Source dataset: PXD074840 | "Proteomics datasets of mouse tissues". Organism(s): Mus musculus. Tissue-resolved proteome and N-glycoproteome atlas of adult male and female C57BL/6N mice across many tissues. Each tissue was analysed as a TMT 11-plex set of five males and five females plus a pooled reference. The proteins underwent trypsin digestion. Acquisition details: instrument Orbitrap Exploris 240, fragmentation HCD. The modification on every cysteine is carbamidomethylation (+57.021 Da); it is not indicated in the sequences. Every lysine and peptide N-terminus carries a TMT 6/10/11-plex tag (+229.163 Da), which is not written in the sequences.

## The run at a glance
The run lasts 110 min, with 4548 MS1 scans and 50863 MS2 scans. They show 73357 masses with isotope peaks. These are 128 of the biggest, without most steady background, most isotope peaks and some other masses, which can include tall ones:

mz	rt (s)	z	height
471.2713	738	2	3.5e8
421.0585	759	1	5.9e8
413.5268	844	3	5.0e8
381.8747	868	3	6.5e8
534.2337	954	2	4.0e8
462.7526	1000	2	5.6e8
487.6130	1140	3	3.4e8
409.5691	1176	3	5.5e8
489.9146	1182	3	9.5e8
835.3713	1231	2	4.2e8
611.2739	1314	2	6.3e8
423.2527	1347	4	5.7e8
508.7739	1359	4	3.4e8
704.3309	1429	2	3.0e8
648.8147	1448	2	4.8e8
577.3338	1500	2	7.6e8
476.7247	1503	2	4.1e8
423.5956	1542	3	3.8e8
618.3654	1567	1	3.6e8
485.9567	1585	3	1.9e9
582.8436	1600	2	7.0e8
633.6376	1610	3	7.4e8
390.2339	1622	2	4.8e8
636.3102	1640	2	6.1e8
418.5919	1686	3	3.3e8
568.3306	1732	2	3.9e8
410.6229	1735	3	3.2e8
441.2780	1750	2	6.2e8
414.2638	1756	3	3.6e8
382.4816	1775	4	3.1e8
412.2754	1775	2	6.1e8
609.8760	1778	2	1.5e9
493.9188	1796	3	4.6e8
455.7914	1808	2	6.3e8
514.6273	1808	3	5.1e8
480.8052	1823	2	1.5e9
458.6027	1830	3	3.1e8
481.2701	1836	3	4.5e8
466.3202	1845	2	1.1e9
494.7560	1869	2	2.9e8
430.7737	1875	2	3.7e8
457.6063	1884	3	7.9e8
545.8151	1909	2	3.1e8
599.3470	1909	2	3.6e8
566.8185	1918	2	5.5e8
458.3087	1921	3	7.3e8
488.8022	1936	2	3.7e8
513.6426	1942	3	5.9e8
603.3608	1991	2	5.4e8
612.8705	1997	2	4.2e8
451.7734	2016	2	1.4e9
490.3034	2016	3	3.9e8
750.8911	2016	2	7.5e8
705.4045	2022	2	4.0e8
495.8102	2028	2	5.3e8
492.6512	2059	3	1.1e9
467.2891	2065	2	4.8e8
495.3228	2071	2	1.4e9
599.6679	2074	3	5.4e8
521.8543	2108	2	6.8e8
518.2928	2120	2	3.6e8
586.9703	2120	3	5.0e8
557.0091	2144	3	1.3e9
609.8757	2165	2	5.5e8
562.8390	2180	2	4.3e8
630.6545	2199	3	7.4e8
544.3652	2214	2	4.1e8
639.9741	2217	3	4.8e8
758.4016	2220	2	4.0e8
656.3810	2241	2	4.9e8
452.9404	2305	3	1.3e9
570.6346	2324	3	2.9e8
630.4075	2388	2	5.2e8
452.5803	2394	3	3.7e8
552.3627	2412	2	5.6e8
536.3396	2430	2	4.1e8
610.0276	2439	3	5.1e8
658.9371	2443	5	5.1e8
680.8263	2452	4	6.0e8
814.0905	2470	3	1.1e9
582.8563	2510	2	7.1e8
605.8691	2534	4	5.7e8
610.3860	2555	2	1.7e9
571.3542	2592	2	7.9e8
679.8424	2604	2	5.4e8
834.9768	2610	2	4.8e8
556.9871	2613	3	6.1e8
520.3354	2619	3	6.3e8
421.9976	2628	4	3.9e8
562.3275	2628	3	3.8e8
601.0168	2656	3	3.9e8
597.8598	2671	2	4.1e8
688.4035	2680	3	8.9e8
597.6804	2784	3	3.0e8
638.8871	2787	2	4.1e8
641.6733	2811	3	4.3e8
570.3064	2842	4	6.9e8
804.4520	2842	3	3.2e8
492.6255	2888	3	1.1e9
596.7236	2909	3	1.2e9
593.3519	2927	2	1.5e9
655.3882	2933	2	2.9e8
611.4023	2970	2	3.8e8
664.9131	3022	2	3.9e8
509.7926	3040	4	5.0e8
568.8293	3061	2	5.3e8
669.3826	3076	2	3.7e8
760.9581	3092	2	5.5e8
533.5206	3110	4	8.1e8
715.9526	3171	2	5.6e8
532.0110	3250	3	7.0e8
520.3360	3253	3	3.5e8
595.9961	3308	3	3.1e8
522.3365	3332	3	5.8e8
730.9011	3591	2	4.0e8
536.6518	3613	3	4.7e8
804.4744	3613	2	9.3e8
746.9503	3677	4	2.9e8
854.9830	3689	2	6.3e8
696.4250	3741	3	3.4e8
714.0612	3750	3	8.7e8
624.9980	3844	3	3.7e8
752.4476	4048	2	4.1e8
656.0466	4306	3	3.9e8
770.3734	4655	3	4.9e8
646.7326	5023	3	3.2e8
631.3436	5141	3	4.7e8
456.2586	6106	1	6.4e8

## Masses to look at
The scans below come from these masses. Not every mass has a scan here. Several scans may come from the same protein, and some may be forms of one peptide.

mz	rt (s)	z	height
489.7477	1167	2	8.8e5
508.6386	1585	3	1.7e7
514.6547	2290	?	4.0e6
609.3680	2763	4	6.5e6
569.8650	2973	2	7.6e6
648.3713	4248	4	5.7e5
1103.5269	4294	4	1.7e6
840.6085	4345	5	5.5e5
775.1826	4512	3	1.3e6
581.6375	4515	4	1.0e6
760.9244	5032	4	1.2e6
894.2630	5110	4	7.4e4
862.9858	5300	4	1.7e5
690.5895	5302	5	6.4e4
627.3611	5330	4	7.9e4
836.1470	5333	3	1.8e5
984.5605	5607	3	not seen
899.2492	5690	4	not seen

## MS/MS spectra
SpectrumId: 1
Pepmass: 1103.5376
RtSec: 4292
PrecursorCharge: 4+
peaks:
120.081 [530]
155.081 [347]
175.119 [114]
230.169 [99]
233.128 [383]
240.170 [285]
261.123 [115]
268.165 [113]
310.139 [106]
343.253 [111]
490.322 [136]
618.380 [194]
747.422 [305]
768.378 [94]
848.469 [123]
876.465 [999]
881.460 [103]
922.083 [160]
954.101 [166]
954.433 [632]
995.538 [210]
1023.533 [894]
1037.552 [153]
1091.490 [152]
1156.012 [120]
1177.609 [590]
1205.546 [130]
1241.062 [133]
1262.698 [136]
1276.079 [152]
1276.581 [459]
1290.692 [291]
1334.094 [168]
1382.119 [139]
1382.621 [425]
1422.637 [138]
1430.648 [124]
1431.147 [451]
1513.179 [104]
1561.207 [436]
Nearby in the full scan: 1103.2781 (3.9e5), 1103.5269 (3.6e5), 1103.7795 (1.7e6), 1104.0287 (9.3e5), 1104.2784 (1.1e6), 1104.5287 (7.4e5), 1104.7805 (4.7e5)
Candidate: LFQEEFPGIPYPPDAAVECHRGECQSEGVLFFQGNR at M+1 (prob. 85%); else LFQEEFPGIPYPPDAAVECHRGECQ[+0.9840]SEGVLFFQGNR (prob. 5%)
Protein: Hemopexin (Hpx, Q91X72)
Annotation (first sequence): y1 at 175.119 | y6 at 768.378 | y7 at 881.460 | y9 at 1037.552 | y22(2+) at 1276.079 | y24(2+) at 1382.119 | y25(2+) at 1430.648 | y25(3+) at 954.101 | b1 at 343.253 | b2 at 490.322 | b3 at 618.380 | b4 at 747.422 | b5 at 876.465 | b6 at 1023.533 | b8 at 1177.609 | b9 at 1290.692 | a5 at 848.469 | a6 at 995.538 | a9 at 1262.698 | PG internal at 155.081 | PY-28 internal at 233.128 | PY internal at 261.123 | PGI internal at 268.165 | PPD internal at 310.139 | imm F at 120.081 | cleaved tag at 230.169 | y25(3+) M+1 at 954.433 | y22(2+) M+1 at 1276.581 | y24(2+) M+1 at 1382.621 | y25(2+) M+1 at 1431.147

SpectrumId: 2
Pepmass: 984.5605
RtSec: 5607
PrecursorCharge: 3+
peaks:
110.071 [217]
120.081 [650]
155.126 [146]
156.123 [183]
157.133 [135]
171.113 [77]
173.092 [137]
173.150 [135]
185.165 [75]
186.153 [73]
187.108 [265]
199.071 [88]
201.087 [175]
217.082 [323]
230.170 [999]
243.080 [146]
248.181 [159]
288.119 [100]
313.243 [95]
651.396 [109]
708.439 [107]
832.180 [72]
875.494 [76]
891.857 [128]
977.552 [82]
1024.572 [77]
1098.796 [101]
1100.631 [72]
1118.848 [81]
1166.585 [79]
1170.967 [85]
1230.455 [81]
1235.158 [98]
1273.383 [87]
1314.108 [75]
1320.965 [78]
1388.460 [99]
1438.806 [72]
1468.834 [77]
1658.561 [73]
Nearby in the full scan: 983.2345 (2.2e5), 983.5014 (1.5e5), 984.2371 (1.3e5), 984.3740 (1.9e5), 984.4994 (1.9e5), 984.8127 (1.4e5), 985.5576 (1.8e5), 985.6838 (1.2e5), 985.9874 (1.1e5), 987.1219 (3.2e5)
Candidate: no confident match

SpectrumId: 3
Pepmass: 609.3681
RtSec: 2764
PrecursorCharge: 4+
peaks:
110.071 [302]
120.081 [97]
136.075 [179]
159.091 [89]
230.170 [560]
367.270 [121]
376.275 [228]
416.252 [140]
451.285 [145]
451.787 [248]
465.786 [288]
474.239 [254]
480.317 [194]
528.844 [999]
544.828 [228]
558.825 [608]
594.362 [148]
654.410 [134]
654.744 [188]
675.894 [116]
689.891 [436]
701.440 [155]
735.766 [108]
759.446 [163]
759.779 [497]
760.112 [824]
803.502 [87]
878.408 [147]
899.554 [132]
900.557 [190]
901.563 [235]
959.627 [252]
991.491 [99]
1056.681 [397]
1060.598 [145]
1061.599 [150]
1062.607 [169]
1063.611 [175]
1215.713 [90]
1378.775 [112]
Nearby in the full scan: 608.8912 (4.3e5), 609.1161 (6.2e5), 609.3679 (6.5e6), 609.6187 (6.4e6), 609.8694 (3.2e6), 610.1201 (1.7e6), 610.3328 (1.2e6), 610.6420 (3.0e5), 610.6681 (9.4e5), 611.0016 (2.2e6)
Candidate: EDKVWVYPPEKK (prob. 99%)
Protein: Hemopexin (Hpx, Q91X72)
Annotation: y1 at 376.275 | y2(2+) at 367.270 | y4 at 959.627 | y4(2+) at 480.317 | y5 at 1056.681 | y5(2+) at 528.844 | y10(3+) at 654.410 | b2 at 474.239 | b3(2+) at 416.252 | b4(2+) at 465.786 | b5(2+) at 558.825 | b6 at 1215.713 | b7 at 1378.775 | b7(2+) at 689.891 | a3 at 803.502 | imm Y at 136.075 | imm W at 159.091 | cleaved tag at 230.170 | y10(3+) M+1 at 654.744

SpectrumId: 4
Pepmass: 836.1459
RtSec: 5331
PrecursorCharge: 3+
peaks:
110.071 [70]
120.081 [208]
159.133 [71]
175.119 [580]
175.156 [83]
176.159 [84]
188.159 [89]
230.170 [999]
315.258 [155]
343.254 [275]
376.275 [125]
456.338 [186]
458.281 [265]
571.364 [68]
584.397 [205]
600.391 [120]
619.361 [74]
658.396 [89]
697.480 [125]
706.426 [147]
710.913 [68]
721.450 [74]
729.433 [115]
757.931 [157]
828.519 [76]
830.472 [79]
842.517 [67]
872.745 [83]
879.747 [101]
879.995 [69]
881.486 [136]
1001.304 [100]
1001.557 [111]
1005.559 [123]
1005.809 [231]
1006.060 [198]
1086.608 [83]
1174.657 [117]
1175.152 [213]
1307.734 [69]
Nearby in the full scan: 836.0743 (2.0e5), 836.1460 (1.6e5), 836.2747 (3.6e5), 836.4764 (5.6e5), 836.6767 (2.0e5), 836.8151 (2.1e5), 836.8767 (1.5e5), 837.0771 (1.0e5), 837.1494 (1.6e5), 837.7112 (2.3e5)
Candidate: LIQLMEEIMAEKENK (prob. 99%)
Protein: Probable ATP-dependent RNA helicase DDX17 (Ddx17, Q501J6)
Annotation: y1 at 376.275 | y3 at 619.361 | y7 at 1307.734 | y8(2+) at 710.913 | b1 at 343.254 | b2 at 456.338 | b3 at 584.397 | b4 at 697.480 | b5 at 828.519 | b7 at 1086.608 | a1 at 315.258 | prec-17(3+) at 830.472 | cleaved tag at 230.170

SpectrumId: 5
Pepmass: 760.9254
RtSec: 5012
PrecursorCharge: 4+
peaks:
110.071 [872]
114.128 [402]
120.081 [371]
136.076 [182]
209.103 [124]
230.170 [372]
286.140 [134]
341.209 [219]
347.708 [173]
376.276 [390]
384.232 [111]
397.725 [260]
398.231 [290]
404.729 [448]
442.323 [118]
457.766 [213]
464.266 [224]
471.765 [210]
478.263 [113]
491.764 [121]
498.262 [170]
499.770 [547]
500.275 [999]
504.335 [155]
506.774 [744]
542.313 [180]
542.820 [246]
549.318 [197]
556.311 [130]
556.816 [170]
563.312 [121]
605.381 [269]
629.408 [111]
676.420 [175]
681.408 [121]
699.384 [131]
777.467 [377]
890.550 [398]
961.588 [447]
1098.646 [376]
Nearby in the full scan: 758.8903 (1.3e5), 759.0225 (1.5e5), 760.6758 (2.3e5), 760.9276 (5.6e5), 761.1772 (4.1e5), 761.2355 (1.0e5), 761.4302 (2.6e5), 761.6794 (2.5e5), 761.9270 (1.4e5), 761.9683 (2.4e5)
Candidate: VIHDTFGIVEGLMTTVHAITATQK (prob. 75%)
Annotation: y1 at 376.276 | y2 at 504.335 | y3 at 605.381 | y4 at 676.420 | y5 at 777.467 | y6 at 890.550 | y7 at 961.588 | y8 at 1098.646 | b2 at 442.323 | b4(2+) at 347.708 | b5(2+) at 398.231 | b6(2+) at 471.765 | b7(2+) at 500.275 | b8(2+) at 556.816 | b11(2+) at 699.384 | HA internal at 209.103 | VEG internal at 286.140 | imm H at 110.071 | imm F at 120.081 | cleaved tag at 230.170

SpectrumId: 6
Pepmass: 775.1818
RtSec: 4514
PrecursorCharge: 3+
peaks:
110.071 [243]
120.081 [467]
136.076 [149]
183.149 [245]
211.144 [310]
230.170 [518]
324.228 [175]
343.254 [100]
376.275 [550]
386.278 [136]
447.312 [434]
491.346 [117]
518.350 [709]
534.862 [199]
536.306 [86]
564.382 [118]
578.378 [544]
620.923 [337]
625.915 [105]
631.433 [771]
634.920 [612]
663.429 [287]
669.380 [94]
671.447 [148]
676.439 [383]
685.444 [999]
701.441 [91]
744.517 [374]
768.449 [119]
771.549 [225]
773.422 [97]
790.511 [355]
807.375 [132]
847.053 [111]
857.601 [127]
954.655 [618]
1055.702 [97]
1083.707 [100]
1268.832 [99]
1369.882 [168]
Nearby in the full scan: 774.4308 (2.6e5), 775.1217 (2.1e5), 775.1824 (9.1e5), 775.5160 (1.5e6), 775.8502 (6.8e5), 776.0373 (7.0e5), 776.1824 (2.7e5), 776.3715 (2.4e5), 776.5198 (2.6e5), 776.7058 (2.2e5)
Candidate: LAKPLSSLTPLILAAK (prob. 70%); else LAKPLSSLTPLIIAAK (prob. 25%)
Protein: Serine/threonine-protein kinase PAK 2 (Pak2, Q8CIN4) (or a close relative)
Annotation (first sequence): y1 at 376.275 | y2 at 447.312 | y3 at 518.350 | y4 at 631.433 | y5 at 744.517 | y6 at 857.601 | y7 at 954.655 | y8 at 1055.702 | b1 at 343.254 | b3 at 771.549 | b3(2+) at 386.278 | b5(2+) at 491.346 | b6(2+) at 534.862 | b7(2+) at 578.378 | b8 at 1268.832 | b8(2+) at 634.920 | b9 at 1369.882 | b9(2+) at 685.444 | b11(2+) at 790.511 | b12(2+) at 847.053 | b8-18(2+) at 625.915 | b9-18(2+) at 676.439 | PL-28 internal at 183.149 | PL internal at 211.144 | PLI internal at 324.228 | cleaved tag at 230.170

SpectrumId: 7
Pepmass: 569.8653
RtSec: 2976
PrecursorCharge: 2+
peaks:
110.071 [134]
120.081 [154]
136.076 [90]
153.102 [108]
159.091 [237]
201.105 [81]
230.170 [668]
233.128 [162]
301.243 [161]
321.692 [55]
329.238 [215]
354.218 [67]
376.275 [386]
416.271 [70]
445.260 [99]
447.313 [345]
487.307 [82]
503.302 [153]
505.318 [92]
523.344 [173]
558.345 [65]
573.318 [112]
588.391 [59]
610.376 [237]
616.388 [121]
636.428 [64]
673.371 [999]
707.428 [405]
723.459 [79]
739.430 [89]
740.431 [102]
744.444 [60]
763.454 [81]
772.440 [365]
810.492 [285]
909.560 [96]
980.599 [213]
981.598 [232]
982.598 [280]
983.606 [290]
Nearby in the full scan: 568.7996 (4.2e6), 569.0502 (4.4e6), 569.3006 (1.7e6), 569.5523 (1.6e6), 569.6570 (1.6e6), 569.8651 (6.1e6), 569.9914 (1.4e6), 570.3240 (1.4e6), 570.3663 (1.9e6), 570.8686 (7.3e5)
Candidate: no peptide assigned
Part of the spectrum fits: VTGADVPMPYAK (3+), giving y1 at 376.275 | y2 at 447.313 | b3 at 487.307 | b4 at 558.345 | y3 at 610.376 | b5 at 673.371 | y4 at 707.428 | b6 at 772.440

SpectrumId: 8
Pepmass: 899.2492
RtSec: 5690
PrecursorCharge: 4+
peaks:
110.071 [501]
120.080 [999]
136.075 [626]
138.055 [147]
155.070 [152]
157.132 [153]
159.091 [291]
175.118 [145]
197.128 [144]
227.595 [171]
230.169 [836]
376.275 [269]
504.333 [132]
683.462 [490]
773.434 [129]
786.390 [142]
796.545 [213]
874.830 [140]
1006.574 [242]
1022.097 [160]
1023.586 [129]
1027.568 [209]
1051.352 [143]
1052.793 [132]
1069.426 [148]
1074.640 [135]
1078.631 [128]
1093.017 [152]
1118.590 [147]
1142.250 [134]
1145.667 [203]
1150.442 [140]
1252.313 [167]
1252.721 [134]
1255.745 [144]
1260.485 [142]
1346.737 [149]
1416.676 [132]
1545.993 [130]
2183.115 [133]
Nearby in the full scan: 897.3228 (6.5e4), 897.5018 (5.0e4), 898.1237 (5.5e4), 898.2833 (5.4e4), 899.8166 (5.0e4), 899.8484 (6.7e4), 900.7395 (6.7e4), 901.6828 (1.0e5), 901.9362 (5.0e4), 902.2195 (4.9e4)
Candidate: NLLILYDAIGTLADSVGHHLNQPEYIQK (prob. 90%)
Protein: Transportin-2 (Tnpo2, Q99LG2)
Annotation: y1 at 376.275 | y2 at 504.333 | y6 at 1006.574 | b4 at 683.462 | b5 at 796.545 | b7 at 1074.640 | b8 at 1145.667 | imm H at 110.071 | imm Y at 136.075 | cleaved tag at 230.169

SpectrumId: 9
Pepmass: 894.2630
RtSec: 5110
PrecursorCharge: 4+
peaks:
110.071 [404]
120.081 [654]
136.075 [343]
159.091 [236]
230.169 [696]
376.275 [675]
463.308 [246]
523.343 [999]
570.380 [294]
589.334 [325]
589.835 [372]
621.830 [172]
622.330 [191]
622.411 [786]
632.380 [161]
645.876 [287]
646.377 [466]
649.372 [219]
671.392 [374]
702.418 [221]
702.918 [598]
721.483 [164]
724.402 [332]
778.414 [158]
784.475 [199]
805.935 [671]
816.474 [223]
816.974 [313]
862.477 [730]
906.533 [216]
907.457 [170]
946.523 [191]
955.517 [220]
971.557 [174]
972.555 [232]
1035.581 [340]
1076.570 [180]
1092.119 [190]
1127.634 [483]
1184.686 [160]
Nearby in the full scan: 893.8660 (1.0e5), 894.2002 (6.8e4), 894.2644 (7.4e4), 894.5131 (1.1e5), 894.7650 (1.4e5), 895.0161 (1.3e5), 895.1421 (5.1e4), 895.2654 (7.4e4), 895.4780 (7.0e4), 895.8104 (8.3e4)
Candidate: LEAQLTENNIVKEELALLDGSNVVFK (prob. 90%)
Protein: Prefoldin subunit 6 (Pfdn6, Q03958)
Annotation: y1 at 376.275 | y2 at 523.343 | y3 at 622.411 | y4 at 721.483 | b4 at 671.392 | b5 at 784.475 | b12(2+) at 906.533 | b14(2+) at 1035.581 | b15(2+) at 1092.119 | b16(2+) at 1127.634 | imm F at 120.081 | cleaved tag at 230.169

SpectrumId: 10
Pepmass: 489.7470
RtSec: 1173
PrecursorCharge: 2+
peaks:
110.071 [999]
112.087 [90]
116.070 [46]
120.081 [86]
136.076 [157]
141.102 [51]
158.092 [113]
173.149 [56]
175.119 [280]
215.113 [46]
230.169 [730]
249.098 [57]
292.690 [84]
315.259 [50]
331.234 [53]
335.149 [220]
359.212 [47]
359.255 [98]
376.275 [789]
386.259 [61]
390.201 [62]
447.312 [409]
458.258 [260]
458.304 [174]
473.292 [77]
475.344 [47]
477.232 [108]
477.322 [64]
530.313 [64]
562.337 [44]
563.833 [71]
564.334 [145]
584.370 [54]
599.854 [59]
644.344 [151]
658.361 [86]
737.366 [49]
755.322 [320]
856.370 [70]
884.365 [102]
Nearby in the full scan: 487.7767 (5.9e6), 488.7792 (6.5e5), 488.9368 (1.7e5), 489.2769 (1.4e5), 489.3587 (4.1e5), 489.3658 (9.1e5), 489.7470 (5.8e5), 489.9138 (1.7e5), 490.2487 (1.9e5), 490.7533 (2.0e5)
Candidate: none found

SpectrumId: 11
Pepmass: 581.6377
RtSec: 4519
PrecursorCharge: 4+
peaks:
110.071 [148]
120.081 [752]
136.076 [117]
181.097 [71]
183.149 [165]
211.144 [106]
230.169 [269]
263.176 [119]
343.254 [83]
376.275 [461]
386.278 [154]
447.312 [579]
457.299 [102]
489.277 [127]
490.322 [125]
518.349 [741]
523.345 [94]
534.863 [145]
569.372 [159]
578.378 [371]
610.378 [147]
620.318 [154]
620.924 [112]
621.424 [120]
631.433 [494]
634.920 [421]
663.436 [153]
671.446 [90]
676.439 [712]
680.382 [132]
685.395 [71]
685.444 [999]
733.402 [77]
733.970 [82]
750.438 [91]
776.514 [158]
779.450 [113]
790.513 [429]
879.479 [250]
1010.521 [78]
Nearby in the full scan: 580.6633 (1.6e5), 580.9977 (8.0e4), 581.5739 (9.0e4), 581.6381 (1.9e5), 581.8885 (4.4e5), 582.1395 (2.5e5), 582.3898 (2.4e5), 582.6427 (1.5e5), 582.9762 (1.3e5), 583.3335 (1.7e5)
Candidate: LAKPLSSLTPLILAAK (prob. 70%); else LAKPLSSLTPLIIAAK (prob. 25%)
Protein: Serine/threonine-protein kinase PAK 2 (Pak2, Q8CIN4) (or a close relative)
Annotation (first sequence): y1 at 376.275 | y2 at 447.312 | y3 at 518.349 | y4 at 631.433 | b1 at 343.254 | b3(2+) at 386.278 | b6(2+) at 534.863 | b7(2+) at 578.378 | b8(2+) at 634.920 | b9(2+) at 685.444 | b10(2+) at 733.970 | b11(2+) at 790.513 | b7-18(2+) at 569.372 | b9-18(2+) at 676.439 | PL-28 internal at 183.149 | PL internal at 211.144 | cleaved tag at 230.169

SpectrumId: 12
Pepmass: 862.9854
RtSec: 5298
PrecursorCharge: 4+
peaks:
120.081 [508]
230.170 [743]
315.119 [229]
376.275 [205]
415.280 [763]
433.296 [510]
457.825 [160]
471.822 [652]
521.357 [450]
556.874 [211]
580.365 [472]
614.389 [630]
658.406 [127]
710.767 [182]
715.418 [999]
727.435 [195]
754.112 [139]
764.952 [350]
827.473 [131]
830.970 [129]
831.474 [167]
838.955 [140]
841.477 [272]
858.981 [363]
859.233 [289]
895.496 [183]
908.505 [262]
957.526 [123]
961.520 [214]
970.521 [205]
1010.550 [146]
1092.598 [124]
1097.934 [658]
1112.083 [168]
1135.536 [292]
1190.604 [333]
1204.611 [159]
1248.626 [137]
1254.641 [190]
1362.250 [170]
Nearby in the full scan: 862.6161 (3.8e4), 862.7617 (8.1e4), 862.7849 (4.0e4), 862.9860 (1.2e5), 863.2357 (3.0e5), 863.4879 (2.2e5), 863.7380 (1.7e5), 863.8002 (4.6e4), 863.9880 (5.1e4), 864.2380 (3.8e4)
Candidate: LKEIVADSDVMLKEGYENFFGK (prob. 99%)
Protein: Cytosolic 5'-nucleotidase 3A (Nt5c3a, Q9D020)
Annotation: y1 at 376.275 | y2 at 433.296 | y3 at 580.365 | y4 at 727.435 | y5 at 841.477 | y6 at 970.521 | y8 at 1190.604 | y10(2+) at 838.955 | y11(2+) at 895.496 | y13(2+) at 1010.550 | y17(2+) at 1204.611 | b3(2+) at 415.280 | b4(2+) at 471.822 | b5(2+) at 521.357 | b6(2+) at 556.874 | b7(2+) at 614.389 | b9(2+) at 715.418 | b10(2+) at 764.952 | b13(3+) at 710.767 | imm F at 120.081 | cleaved tag at 230.170

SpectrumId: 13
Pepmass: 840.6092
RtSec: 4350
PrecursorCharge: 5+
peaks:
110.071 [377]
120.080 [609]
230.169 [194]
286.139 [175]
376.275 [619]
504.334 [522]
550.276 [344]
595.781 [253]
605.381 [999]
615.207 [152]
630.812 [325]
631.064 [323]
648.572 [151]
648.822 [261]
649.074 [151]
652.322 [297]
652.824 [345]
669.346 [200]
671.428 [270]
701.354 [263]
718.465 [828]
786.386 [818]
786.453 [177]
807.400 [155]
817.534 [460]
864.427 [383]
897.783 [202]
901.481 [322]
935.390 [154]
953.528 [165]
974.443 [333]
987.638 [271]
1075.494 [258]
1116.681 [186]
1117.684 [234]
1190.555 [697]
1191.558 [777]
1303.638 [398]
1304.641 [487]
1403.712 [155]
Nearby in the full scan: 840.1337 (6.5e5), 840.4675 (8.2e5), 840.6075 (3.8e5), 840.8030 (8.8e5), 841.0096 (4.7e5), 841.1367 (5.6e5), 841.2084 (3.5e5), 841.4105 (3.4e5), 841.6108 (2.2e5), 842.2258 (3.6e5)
Candidate: ERPEISPPSDFEHTIHVGFDAVTGEFTGMPEQWAR (prob. 60%)
Protein: Serine/threonine-protein kinase PAK 2 (Pak2, Q8CIN4), if the peptide is right
Annotation: y6 at 786.386 | y8 at 974.443 | y9 at 1075.494 | b10(2+) at 669.346 | b12(2+) at 807.400 | b16(3+) at 701.354 | b21(3+) at 864.427 | DAV internal at 286.139 | imm H at 110.071 | imm F at 120.080 | cleaved tag at 230.169
Likely interfering peptide: LGGTIDDCELVEGLVLTQK (3+), giving y1 at 376.275 | y2 at 504.334 | y3 at 605.381 | b5 at 671.428 | y4 at 718.465 | b6 at 786.453 | y5 at 817.534 | b7 at 901.481 | y7 at 987.638 | y8 at 1116.681 | b9 at 1190.555 | b10 at 1303.638

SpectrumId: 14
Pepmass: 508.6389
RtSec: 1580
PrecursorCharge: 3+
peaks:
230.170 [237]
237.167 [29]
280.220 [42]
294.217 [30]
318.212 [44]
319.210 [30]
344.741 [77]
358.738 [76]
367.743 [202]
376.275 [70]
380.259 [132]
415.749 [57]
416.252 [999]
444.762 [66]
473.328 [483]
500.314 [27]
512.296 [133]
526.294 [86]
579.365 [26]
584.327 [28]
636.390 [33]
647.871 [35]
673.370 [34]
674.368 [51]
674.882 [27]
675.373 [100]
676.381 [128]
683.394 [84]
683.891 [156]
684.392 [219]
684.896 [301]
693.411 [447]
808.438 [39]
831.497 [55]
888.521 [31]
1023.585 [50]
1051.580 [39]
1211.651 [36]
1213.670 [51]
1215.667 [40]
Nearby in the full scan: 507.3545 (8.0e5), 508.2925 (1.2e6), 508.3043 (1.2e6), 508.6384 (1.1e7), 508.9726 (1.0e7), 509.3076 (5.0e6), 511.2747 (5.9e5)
Candidate: KEN[+0.9840]GYPK (prob. 99%)
Protein: Hemopexin (Hpx, Q91X72)
Annotation: y1 at 376.275 | y2 at 473.328 | y2(2+) at 237.167 | y3 at 636.390 | y4 at 693.411 | y5 at 808.438 | b1(2+) at 294.217 | b2(2+) at 358.738 | b3 at 831.497 | b3(2+) at 416.252 | b4 at 888.521 | b4(2+) at 444.762 | b5 at 1051.580 | b5(2+) at 526.294 | y4-17 at 676.381 | a5 at 1023.585 | cleaved tag at 230.170

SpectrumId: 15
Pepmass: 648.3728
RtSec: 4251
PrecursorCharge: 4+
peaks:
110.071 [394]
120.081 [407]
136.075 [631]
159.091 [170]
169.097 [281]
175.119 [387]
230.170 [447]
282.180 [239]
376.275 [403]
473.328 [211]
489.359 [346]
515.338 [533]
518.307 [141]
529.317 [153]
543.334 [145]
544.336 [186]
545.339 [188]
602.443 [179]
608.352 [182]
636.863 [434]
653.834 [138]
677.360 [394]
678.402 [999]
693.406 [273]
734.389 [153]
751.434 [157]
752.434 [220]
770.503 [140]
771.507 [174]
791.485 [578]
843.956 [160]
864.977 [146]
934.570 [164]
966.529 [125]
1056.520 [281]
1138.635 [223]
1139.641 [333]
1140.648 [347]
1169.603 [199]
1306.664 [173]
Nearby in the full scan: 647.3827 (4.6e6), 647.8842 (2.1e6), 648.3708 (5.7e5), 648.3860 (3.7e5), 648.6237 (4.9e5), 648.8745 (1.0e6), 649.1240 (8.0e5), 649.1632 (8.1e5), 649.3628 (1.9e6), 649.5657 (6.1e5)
Candidate: TLAYLLPAIVHINHQPYLER (prob. 90%)
Protein: Probable ATP-dependent RNA helicase DDX17 (Ddx17, Q501J6)
Annotation: y1 at 175.119 | y5 at 677.360 | y8 at 1056.520 | y9 at 1169.603 | y10 at 1306.664 | y10(2+) at 653.834 | y14(2+) at 843.956 | b3 at 515.338 | b4 at 678.402 | b5 at 791.485 | PA internal at 169.097 | LPA internal at 282.180 | PAIVH internal at 518.307 | imm H at 110.071 | imm Y at 136.075 | cleaved tag at 230.170

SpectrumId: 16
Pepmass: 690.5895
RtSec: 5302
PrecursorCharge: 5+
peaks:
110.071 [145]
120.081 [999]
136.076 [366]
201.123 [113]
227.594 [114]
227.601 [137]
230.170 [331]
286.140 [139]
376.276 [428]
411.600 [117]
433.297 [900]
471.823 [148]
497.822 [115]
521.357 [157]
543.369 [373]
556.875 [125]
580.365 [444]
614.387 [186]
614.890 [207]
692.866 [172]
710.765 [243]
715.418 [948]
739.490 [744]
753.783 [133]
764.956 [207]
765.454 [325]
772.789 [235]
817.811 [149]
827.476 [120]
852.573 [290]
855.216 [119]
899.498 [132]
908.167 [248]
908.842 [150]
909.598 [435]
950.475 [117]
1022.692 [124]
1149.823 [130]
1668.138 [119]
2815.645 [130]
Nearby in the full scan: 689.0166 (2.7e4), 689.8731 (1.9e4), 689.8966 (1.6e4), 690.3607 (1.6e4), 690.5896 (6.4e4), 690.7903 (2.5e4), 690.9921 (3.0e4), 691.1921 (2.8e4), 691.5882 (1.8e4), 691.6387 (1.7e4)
Same neutral mass as scan 12, in a different charge state and at about the same time. Shared peaks include that scan's b6(2+), b7(2+), b9(2+), b10(2+), b13(3+), y1, y2 and y3.
Candidate: LKEIVADSDVMLKEGYENFFGK (prob. 99%)
Protein: Cytosolic 5'-nucleotidase 3A (Nt5c3a, Q9D020)
Annotation: y1 at 376.276 | y2 at 433.297 | y3 at 580.365 | b4(2+) at 471.823 | b5(2+) at 521.357 | b6(2+) at 556.875 | b7(2+) at 614.387 | b9(2+) at 715.418 | b10(2+) at 764.956 | b13(3+) at 710.765 | b14(3+) at 753.783 | b15(3+) at 772.789 | b18(3+) at 908.167 | VAD internal at 286.140 | imm F at 120.081 | imm Y at 136.076 | cleaved tag at 230.170 | b7(2+) M+1 at 614.890 | b10(2+) M+1 at 765.454

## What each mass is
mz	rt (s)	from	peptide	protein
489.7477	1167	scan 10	no label	-
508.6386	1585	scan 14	KEN[+0.9840]GYPK	Hpx
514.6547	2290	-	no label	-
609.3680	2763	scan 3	EDKVWVYPPEKK	Hpx
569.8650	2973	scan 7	no label	-
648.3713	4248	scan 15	TLAYLLPAIVHINHQPYLER	Ddx17
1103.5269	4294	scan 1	LFQEEFPGIPYPPDAAVECHRGECQSEGVLFFQGNR at M+1	Hpx
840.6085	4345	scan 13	ERPEISPPSDFEHTIHVGFDAVTGEFTGMPEQWAR (uncertain)	Pak2, if the peptide is right
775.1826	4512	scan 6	LAKPLSSLTPLILAAK (I or L uncertain)	Pak2 (or a close relative)
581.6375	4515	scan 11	LAKPLSSLTPLILAAK (I or L uncertain)	Pak2 (or a close relative)
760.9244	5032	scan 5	VIHDTFGIVEGLMTTVHAITATQK (uncertain)	-
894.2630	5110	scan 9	LEAQLTENNIVKEELALLDGSNVVFK	Pfdn6
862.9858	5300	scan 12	LKEIVADSDVMLKEGYENFFGK	Nt5c3a
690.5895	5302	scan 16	LKEIVADSDVMLKEGYENFFGK	Nt5c3a
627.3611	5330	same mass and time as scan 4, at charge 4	LIQLMEEIMAEKENK	Ddx17
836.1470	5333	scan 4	LIQLMEEIMAEKENK	Ddx17
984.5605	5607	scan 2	no label	-
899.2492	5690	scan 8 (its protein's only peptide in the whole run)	NLLILYDAIGTLADSVGHHLNQPEYIQK	Tnpo2 (rests on one peptide)

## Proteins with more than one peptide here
- Scans 1, 3 and 14: 3 peptides of Hemopexin (Hpx, Q91X72). These scans cover residues 112-165 of its 460 residues.
- Scans 4 and 15: 2 peptides of Probable ATP-dependent RNA helicase DDX17 (Ddx17, Q501J6). These scans cover residues 143-162 and 327-341 of its 650 residues.